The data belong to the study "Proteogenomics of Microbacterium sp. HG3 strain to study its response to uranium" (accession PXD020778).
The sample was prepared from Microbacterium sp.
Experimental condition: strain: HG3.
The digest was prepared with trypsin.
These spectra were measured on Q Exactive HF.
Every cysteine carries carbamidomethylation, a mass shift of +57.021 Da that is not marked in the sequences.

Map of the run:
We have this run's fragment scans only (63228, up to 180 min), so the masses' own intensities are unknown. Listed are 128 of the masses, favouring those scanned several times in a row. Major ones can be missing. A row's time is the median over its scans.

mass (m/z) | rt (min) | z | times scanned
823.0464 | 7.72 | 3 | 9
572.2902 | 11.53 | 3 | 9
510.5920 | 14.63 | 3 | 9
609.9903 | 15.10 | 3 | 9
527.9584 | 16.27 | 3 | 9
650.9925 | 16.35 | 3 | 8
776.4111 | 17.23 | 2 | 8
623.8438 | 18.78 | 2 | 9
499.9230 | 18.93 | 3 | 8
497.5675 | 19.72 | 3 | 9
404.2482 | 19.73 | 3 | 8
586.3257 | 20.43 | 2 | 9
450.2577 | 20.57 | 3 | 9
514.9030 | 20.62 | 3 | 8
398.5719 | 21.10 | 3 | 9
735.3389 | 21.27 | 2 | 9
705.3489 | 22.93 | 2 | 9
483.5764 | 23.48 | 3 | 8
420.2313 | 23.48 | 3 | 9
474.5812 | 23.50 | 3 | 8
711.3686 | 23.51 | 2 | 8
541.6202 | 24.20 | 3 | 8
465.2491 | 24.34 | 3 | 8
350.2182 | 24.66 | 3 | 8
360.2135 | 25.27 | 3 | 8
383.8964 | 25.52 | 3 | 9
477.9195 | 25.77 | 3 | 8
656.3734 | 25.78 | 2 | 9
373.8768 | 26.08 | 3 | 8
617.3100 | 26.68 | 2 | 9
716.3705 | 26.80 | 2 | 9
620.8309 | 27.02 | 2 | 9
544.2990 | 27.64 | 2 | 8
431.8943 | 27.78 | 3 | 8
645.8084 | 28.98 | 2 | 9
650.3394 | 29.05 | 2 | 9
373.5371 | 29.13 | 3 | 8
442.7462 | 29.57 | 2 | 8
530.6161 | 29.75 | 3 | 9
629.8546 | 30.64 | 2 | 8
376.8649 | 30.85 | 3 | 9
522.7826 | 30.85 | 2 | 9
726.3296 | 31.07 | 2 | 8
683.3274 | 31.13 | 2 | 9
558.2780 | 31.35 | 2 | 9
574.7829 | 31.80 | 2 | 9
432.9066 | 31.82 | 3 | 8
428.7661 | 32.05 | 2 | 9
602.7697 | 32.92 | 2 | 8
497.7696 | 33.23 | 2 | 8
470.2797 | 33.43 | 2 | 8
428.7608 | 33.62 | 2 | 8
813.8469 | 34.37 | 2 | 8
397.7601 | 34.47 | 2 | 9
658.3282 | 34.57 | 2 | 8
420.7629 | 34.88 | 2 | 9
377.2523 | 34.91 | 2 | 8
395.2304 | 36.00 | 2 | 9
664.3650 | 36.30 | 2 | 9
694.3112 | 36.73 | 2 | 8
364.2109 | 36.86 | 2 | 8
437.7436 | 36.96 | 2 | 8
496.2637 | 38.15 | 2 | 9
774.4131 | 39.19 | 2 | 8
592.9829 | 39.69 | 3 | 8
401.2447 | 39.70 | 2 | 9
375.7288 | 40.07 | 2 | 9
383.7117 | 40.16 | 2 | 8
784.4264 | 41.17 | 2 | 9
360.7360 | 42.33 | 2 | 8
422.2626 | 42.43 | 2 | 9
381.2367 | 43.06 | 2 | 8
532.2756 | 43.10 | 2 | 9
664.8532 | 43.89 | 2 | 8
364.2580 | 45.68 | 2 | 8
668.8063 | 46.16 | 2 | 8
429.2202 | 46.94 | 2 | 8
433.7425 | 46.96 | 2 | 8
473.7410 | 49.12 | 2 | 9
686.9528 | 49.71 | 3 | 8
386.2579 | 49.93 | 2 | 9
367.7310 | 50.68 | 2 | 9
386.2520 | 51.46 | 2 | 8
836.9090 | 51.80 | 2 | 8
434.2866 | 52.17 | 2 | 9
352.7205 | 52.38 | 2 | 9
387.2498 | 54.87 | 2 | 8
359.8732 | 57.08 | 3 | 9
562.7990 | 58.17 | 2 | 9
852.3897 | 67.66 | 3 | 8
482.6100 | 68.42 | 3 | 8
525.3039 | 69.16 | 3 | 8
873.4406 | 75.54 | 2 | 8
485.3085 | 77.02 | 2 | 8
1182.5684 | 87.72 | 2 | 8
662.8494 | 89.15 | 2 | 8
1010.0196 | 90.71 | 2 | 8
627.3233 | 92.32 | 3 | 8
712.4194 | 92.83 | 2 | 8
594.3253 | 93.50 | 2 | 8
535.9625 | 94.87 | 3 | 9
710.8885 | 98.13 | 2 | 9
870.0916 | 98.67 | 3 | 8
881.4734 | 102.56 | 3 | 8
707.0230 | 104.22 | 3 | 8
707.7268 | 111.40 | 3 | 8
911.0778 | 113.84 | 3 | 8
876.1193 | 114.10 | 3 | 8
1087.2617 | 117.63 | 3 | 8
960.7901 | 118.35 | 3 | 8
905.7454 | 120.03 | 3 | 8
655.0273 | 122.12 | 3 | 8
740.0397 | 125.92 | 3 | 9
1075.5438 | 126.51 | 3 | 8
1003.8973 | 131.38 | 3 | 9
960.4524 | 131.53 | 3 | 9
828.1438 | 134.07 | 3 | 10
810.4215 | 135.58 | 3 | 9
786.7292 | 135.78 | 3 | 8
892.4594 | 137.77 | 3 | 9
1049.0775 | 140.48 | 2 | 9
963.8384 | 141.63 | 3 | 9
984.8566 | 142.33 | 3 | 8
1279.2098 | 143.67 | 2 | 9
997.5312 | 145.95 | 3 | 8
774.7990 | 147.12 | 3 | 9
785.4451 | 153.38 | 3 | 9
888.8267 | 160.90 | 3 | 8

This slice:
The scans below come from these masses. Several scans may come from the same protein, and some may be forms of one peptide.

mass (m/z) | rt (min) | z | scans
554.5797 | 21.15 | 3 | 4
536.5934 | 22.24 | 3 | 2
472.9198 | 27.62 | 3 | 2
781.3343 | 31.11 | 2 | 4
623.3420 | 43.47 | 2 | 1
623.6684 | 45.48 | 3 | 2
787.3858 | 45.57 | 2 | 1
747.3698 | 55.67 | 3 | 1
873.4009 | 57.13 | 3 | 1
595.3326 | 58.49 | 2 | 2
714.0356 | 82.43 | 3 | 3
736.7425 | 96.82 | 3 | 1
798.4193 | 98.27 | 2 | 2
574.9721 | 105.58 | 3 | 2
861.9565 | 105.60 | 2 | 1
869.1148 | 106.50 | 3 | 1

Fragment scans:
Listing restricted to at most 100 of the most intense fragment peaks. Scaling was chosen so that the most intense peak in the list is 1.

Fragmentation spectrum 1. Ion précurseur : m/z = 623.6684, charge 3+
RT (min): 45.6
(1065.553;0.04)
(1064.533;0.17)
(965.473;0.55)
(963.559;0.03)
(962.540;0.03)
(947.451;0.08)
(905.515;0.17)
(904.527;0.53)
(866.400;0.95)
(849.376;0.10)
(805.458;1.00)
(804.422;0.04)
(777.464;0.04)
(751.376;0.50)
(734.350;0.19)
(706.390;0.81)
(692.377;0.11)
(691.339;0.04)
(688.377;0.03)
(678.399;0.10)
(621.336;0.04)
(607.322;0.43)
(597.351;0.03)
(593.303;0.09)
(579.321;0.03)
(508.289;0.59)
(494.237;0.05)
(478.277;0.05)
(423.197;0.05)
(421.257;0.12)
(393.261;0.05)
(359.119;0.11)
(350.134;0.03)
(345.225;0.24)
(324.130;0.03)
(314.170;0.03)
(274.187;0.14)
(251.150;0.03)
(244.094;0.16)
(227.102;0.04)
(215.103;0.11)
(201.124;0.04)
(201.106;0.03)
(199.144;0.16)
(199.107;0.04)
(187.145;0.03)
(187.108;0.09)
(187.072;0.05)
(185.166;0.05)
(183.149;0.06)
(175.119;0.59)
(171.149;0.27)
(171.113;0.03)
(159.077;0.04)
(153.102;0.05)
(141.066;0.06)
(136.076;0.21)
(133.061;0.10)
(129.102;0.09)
Assignment: VIAHGEVVVVDQDYAVR
Match confidence: 0.99
Assignments: 136.076 immonium Y; 159.077 internal-GE-CO; 171.113 internal-AV; 171.149 internal-VV-CO; 175.119 y1+; 185.166 a2+; 187.072 internal-GE; 187.108 internal-VD-CO; 199.144 internal-VV; 215.103 internal-VD; 244.094 internal-DQ; 274.187 y2+; 314.170 internal-VVD; 324.130 internal-HGE; 345.225 y3+; 350.134 internal-DYA; 359.119 internal-DQD; 393.261 a4+; 421.257 b4+; 423.197 internal-HGEV; 478.277 b5+; 508.289 y4+; 607.322 b6+; 678.399 a7+; 688.377 b7-H2O+; 706.390 b7+; 734.350 y6-NH3+; 751.376 y6+; 777.464 a8+; 805.458 b8+; 849.376 y7-NH3+; 866.400 y7+; 904.527 b9+; 947.451 y8-H2O+; 965.473 y8+; 1064.533 y9+

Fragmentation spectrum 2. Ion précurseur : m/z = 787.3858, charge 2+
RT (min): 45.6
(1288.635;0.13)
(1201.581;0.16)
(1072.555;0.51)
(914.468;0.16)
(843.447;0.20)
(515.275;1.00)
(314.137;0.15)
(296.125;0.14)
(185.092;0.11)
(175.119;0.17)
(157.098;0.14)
Assignment: STPSEGTAQSIPGWR
Match confidence: 0.98
Assignments: 157.098 internal-PS-CO; 175.119 y1+; 185.092 internal-PS; 296.125 internal-PSE-H2O; 314.137 internal-PSE; 515.275 y4+; 843.447 y7+; 1072.555 y10+; 1201.581 y11+; 1288.635 y12+

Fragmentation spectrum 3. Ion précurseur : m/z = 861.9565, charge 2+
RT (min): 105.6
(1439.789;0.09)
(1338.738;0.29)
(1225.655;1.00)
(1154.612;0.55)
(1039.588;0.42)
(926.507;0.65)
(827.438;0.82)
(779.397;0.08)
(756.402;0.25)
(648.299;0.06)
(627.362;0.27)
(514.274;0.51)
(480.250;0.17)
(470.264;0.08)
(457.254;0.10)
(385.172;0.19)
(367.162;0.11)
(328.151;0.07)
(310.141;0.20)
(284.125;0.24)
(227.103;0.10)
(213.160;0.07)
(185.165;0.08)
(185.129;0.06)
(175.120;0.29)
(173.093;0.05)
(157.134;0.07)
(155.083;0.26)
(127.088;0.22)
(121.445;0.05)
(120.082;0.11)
Assignment: GPETLADLVAELGPNAR
Match confidence: 0.99
Assignments: 127.088 a2+; 155.083 b2+; 157.134 internal-LA-CO; 175.120 y1+; 185.129 internal-LA; 185.165 internal-LV-CO; 213.160 internal-LV; 227.103 internal-PE; 284.125 b3+; 310.141 internal-PET-H2O; 328.151 internal-PET; 367.162 b4-H2O+; 385.172 b4+; 457.254 y4+; 480.250 b5-H2O+; 514.274 y5+; 627.362 y6+; 756.402 y7+; 779.397 b8-H2O+; 827.438 y8+; 926.507 y9+; 1039.588 y10+; 1154.612 y11+; 1225.655 y12+; 1338.738 y13+; 1439.789 y14+

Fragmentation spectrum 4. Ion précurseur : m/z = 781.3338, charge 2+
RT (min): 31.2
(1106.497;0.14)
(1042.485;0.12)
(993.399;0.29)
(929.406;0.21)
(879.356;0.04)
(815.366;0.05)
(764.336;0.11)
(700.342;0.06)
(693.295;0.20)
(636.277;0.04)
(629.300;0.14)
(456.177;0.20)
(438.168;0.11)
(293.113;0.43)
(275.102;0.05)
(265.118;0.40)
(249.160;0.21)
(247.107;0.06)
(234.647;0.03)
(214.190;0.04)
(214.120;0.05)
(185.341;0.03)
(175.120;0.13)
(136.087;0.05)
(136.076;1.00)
Assignment: EYYINDAGAQM[+15.9949]DR
Match confidence: 0.99
Assignments: 136.076 immonium Y; 175.120 y1+; 265.118 a2+; 275.102 b2-H2O+; 293.113 b2+; 438.168 b3-H2O+; 456.177 b3+; 629.300 y6-CH4SO+; 636.277 y5+; 693.295 y6+; 700.342 y7-CH4SO+; 764.336 y7+; 815.366 y8-CH4SO+; 879.356 y8+; 929.406 y9-CH4SO+; 993.399 y9+; 1042.485 y10-CH4SO+; 1106.497 y10+

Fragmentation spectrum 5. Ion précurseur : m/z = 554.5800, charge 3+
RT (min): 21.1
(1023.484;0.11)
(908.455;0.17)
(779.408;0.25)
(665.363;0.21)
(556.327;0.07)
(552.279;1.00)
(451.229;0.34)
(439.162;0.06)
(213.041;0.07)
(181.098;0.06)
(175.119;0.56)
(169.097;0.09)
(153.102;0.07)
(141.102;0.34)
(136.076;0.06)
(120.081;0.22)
Assignment: APM[+15.9949]GEHDENITFER
Match confidence: 0.99
Assignments: 120.081 immonium F; 141.102 a2+; 169.097 b2+; 175.119 y1+; 439.162 internal-GEHD; 451.229 y3+; 552.279 y4+; 665.363 y5+; 779.408 y6+; 908.455 y7+; 1023.484 y8+

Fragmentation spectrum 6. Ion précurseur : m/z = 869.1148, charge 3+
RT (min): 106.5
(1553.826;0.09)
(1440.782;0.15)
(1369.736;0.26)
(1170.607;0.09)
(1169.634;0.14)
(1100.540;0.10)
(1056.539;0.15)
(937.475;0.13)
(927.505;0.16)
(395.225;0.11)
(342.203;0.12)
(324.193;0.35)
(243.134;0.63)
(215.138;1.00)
Assignment: EIVAM[+15.9949]SGNAYLASLIEHLSSQTVR
Match confidence: 0.90
Assignments: 215.138 a2+; 243.134 b2+; 324.193 b3-H2O+; 342.203 b3+; 395.225 b4-H2O+; 927.505 y8+; 1056.539 y9+; 1169.634 y10+; 1369.736 y12+; 1440.782 y13+

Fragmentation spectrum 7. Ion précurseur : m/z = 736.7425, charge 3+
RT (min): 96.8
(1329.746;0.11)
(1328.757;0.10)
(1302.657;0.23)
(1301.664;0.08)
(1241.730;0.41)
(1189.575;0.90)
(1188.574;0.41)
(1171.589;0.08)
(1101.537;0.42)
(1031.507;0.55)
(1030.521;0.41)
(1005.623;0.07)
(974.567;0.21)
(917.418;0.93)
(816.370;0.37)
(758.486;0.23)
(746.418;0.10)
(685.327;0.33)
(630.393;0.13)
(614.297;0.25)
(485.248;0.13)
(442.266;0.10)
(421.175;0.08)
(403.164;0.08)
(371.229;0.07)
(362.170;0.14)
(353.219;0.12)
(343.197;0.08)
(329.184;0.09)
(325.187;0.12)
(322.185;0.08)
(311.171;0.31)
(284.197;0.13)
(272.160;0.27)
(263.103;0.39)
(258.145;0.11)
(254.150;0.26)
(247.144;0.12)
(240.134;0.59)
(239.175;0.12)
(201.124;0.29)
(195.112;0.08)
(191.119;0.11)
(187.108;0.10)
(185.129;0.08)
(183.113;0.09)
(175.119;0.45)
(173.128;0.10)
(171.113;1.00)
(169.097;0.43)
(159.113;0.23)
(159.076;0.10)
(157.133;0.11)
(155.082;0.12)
Assignment: VSAFDFVLSPGITDKGALLTR selected as M+1
Match confidence: 0.90
Assignments: 159.113 a2+; 169.097 b2-H2O+; 175.119 y1+; 187.108 b2+; 240.134 b3-H2O+; 254.150 internal-GIT-H2O; 258.145 b3+; 272.160 internal-GIT; 362.170 internal-DFV; 421.175 internal-SAFD; 630.393 y6+; 758.486 y7+; 974.567 y9+; 1241.730 y12+; 1328.757 y13+

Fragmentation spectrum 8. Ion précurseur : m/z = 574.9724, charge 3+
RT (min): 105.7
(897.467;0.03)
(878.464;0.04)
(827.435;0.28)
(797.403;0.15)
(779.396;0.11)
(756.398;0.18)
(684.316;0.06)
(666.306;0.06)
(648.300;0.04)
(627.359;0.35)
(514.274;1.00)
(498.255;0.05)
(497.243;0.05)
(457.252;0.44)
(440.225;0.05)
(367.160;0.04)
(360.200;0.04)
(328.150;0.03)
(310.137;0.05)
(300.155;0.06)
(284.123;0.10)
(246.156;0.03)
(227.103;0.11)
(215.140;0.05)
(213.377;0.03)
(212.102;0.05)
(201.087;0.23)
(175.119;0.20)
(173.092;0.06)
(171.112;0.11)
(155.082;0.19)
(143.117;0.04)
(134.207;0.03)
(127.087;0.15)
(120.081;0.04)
Same neutral mass as scan 3, at another charge and at about the same time. Recurring here: scan 3's b2+, b3+, y1+, y4+, y5+, y6+, y7+ and y8+.
Assignment: GPETLADLVAELGPNAR
Match confidence: 0.99
Assignments: 127.087 a2+; 143.117 internal-VA-CO; 155.082 b2+; 171.112 internal-VA; 173.092 internal-AE-CO; 175.119 y1+; 201.087 internal-AE; 212.102 internal-PN; 215.140 internal-TL; 227.103 internal-PE; 246.156 y2+; 284.123 b3+; 300.155 internal-LAD; 310.137 internal-PET-H2O; 328.150 internal-PET; 360.200 y3+; 367.160 b4-H2O+; 440.225 y4-NH3+; 457.252 y4+; 497.243 y5-NH3+; 498.255 b5+; 514.274 y5+; 627.359 y6+; 666.306 b7-H2O+; 684.316 b7+; 756.398 y7+; 779.396 b8-H2O+; 797.403 b8+; 827.435 y8+; 878.464 b9-H2O+

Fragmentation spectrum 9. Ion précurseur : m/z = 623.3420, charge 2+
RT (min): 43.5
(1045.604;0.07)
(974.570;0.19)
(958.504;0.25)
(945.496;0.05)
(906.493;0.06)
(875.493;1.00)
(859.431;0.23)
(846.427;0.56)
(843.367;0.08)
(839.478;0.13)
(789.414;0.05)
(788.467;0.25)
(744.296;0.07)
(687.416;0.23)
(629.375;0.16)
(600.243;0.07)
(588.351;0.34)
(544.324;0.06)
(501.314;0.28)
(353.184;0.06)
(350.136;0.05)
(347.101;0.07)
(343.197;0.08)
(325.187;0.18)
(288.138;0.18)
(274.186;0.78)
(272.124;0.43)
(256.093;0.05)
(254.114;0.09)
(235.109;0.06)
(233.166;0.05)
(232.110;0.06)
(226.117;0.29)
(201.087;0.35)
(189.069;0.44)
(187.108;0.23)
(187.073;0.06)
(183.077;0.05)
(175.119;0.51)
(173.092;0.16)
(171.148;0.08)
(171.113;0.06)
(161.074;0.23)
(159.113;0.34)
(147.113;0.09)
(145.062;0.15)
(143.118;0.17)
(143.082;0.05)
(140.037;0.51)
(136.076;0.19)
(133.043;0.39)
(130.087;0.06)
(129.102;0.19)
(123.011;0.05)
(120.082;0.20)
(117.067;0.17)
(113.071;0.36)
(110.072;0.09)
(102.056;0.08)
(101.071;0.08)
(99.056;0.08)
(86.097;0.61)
Assignment: EAAVSTVSALAAR
Match confidence: 0.99
Assignments: 86.097 immonium L/I; 102.056 a1+; 173.092 a2+; 175.119 y1+; 183.077 b2-H2O+; 201.087 b2+; 254.114 b3-H2O+; 272.124 b3+; 343.197 internal-SALA; 353.184 b4-H2O+; 501.314 y5+; 588.351 y6+; 687.416 y7+; 788.467 y8+; 875.493 y9+; 974.570 y10+; 1045.604 y11+
Probable second peptide in the scan: GMVVDEAHFIK (2+), giving 147.113 y1+; 189.069 b2+; 288.138 b3+; 544.324 y4+; 859.431 y7+; 958.504 y8+

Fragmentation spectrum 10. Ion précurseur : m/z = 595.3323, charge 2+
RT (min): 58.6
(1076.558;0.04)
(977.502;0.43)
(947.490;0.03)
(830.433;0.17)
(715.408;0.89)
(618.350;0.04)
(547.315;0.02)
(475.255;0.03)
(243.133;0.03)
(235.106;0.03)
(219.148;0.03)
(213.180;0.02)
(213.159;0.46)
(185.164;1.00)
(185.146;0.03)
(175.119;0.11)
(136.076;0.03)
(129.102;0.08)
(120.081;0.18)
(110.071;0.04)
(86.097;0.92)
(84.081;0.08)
Assignment: IVFDPATVTAR
Match confidence: 0.99
Assignments: 86.097 immonium L/I; 120.081 immonium F; 175.119 y1+; 185.164 a2+; 213.159 b2+; 475.255 b4+; 547.315 y5+; 618.350 y6+; 715.408 y7+; 830.433 y8+; 977.502 y9+; 1076.558 y10+

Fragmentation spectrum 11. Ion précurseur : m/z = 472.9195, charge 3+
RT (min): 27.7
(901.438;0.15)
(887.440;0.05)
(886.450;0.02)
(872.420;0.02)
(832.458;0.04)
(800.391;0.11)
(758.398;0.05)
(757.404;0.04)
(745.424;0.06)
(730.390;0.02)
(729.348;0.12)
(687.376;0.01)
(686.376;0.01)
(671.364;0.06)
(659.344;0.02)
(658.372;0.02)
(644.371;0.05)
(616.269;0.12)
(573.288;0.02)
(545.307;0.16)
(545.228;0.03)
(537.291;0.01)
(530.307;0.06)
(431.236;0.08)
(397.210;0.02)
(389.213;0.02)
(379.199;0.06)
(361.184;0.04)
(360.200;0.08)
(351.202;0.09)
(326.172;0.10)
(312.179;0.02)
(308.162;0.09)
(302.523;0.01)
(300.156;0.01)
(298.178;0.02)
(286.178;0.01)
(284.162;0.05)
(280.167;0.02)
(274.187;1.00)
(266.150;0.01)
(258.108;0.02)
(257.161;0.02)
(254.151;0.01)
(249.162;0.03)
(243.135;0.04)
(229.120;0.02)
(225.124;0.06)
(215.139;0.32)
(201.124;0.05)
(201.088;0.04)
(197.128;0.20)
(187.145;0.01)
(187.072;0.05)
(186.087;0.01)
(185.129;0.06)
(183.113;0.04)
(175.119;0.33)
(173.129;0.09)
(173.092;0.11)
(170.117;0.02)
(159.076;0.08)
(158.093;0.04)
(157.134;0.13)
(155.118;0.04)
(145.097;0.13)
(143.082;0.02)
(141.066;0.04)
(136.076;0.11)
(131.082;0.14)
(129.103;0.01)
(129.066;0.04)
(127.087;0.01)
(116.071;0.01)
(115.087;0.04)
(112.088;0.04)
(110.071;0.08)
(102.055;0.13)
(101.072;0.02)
Assignment: ELTALAGTRDDVR
Match confidence: 0.85
Alternative assignments: VLM[+15.9949]PWSRAADVR - 0.10
Another sequence also explains some of the peaks.
Assignments, assuming the first: 101.072 internal-AG-CO; 102.055 a1+; 112.088 immonium R-NH3; 129.066 internal-AG; 131.082 internal-GT-CO; 141.066 internal-GT-H2O; 145.097 internal-TA-CO; 157.134 internal-AL-CO; 158.093 y1-NH3+; 159.076 internal-GT; 173.092 internal-TA; 175.119 y1+; 185.129 internal-AL; 215.139 a2+; 225.124 b2-H2O+; 243.135 b2+; 257.161 y2-NH3+; 274.187 y2+; 286.178 internal-LTA; 326.172 b3-H2O+; 389.213 y3+; 397.210 b4-H2O+; 537.291 y10++; 757.404 b8+; 800.391 y7-H2O+; 872.420 y8-NH3+

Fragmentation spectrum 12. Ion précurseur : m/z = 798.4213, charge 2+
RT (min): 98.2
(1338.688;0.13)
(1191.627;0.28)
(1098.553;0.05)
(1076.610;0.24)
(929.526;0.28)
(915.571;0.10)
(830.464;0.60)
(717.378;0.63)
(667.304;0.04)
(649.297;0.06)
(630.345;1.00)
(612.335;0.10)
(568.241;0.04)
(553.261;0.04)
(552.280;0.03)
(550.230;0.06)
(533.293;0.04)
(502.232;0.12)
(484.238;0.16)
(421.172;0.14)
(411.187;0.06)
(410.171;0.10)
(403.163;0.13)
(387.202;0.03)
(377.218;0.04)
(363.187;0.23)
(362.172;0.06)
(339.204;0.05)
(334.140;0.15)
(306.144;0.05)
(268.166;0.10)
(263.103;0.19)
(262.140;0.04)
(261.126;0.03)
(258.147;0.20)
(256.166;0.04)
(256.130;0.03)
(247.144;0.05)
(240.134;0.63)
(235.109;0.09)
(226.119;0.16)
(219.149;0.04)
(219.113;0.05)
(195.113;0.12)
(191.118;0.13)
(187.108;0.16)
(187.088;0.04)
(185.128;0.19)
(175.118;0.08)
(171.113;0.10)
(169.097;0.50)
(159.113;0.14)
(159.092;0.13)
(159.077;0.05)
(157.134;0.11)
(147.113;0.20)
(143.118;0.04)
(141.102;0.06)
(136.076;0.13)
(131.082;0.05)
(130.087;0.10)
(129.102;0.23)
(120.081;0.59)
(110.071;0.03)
Assignment: VSAFDFVLSPGITDK
Match confidence: 0.99
Assignments: 120.081 immonium F; 129.102 y1-H2O+; 130.087 y1-NH3+; 131.082 internal-SA-CO; 143.118 internal-GI-CO; 147.113 y1+; 159.077 internal-SA; 159.113 a2+; 169.097 b2-H2O+; 171.113 internal-GI; 187.108 b2+; 191.118 internal-AF-CO; 219.113 internal-AF; 219.149 internal-FV-CO; 235.109 internal-FD-CO; 240.134 b3-H2O+; 247.144 internal-FV; 258.147 b3+; 262.140 y2+; 263.103 internal-FD; 268.166 internal-PGI; 306.144 internal-SAF; 334.140 internal-AFD; 362.172 internal-DFV; 363.187 y3+; 387.202 b4-H2O+; 410.171 internal-FDF; 421.172 internal-SAFD; 484.238 internal-PGITD; 502.232 b5-H2O+; 533.293 y5+; 612.335 y6-H2O+; 630.345 y6+; 649.297 b6-H2O+; 667.304 b6+; 717.378 y7+; 830.464 y8+; 929.526 y9+; 1076.610 y10+; 1191.627 y11+; 1338.688 y12+

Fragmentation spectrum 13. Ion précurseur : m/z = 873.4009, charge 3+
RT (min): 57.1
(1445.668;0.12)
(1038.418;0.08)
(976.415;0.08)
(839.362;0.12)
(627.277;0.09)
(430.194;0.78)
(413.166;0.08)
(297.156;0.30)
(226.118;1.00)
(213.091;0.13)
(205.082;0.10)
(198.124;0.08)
Assignment: RDEPEPDHEAVGIGVIDTEEPQAD
Match confidence: 0.90
Assignments: 198.124 internal-PQ-CO; 205.082 y2+; 226.118 internal-PQ; 297.156 internal-PQA; 413.166 y4-NH3+; 430.194 y4+; 627.277 b5+; 839.362 b7+; 976.415 b8+; 1445.668 b13+

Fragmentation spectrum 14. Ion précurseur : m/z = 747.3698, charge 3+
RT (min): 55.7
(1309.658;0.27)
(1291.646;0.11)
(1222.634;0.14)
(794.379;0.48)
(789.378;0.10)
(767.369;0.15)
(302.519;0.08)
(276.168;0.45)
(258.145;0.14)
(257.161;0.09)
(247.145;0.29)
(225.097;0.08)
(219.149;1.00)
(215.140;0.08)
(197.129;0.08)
Assignment: FVPFREDLFASHGGGYNAQK
Match confidence: 0.60
Alternative assignments: anything else - 0.40
Assignments: 197.129 internal-VP; 219.149 a2+; 225.097 internal-SH; 247.145 b2+; 257.161 y2-H2O+; 258.145 y2-NH3+; 794.379 y8+; 1222.634 b10+; 1291.646 b11-H2O+; 1309.658 b11+

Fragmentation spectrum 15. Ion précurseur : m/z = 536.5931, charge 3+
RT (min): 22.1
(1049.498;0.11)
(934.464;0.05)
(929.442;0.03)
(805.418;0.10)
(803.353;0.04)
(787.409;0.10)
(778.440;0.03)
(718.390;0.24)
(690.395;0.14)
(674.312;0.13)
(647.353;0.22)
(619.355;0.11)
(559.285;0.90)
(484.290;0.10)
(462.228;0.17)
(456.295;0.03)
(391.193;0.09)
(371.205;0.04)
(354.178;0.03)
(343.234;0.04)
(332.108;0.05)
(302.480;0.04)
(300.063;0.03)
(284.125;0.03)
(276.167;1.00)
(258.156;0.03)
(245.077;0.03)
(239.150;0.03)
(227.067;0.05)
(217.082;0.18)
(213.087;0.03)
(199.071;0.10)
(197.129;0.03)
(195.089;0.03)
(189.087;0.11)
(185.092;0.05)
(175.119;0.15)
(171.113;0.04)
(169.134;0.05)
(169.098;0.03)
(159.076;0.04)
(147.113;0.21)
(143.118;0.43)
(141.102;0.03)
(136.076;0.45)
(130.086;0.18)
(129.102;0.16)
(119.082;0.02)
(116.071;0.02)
Assignment: VRDLYASEDPADTR
Match confidence: 0.99
Assignments: 136.076 immonium Y; 141.102 internal-PA-CO; 159.076 internal-AS; 169.098 internal-PA; 175.119 y1+; 185.092 internal-DP-CO; 189.087 internal-SE-CO; 199.071 internal-SE-H2O; 213.087 internal-DP; 217.082 internal-SE; 227.067 internal-ED-H2O; 239.150 b2-NH3+; 245.077 internal-ED; 258.156 y2-H2O+; 276.167 y2+; 284.125 internal-DPA; 332.108 internal-SED; 354.178 b3-NH3+; 371.205 b3+; 391.193 y3+; 456.295 a4+; 462.228 y4+; 484.290 b4+; 559.285 y5+; 619.355 a5+; 647.353 b5+; 674.312 y6+; 690.395 a6+; 718.390 b6+; 787.409 b7-H2O+; 803.353 y7+; 805.418 b7+; 934.464 b8+; 1049.498 b9+

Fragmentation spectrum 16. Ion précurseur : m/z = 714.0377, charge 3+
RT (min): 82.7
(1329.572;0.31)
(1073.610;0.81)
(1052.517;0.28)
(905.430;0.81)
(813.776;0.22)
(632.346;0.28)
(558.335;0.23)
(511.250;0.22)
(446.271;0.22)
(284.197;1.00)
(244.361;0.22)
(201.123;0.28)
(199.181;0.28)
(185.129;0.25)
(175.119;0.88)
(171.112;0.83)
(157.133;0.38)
Assignment: GLILADTKFEFGTDADGTLR
Match confidence: 0.90
Assignments: 157.133 internal-LA-CO; 171.112 b2+; 175.119 y1+; 185.129 internal-LA; 284.197 b3+; 446.271 y4+; 905.430 y9+

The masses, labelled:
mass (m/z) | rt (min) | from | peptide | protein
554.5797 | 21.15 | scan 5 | APM[+15.9949]GEHDENITFER | Phosphoribosylaminoimidazolesuccinocarboxamide synthase (A0ACD4B7I9)
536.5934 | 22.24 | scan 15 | VRDLYASEDPADTR | Phosphoribosylaminoimidazolesuccinocarboxamide synthase (A0ACD4B7I9)
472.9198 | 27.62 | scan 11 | ELTALAGTRDDVR | -
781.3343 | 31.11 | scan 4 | EYYINDAGAQM[+15.9949]DR | -
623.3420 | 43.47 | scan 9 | EAAVSTVSALAAR | -
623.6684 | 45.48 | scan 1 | VIAHGEVVVVDQDYAVR | -
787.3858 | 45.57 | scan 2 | STPSEGTAQSIPGWR | Phosphoribosylaminoimidazolesuccinocarboxamide synthase (A0ACD4B7I9)
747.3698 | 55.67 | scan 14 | FVPFREDLFASHGGGYNAQK (uncertain) | -
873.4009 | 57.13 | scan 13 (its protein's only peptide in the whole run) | RDEPEPDHEAVGIGVIDTEEPQAD | Uncharacterized protein (A0AAJ5VCM1) (rests on one peptide)
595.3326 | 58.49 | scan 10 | IVFDPATVTAR | -
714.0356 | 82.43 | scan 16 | GLILADTKFEFGTDADGTLR | Phosphoribosylaminoimidazolesuccinocarboxamide synthase (A0ACD4B7I9)
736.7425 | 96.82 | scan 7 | VSAFDFVLSPGITDKGALLTR selected as M+1 | Phosphoribosylaminoimidazolesuccinocarboxamide synthase (A0ACD4B7I9)
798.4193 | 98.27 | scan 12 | VSAFDFVLSPGITDK | Phosphoribosylaminoimidazolesuccinocarboxamide synthase (A0ACD4B7I9)
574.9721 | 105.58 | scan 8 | GPETLADLVAELGPNAR | -
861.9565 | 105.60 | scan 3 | GPETLADLVAELGPNAR | -
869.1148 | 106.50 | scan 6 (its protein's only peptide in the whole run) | EIVAM[+15.9949]SGNAYLASLIEHLSSQTVR | FadR family transcriptional regulator (A0ACD4B4R3) (rests on one peptide)

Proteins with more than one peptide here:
- Scans 2, 5, 7, 12, 15 and 16: 6 peptides of Phosphoribosylaminoimidazolesuccinocarboxamide synthase (NMQ05_01945, A0ACD4B7I9, Microbacterium maritypicum). These scans cover residues 2-16, 23-36, 45-65, 153-166 and 198-217 of its 292 residues.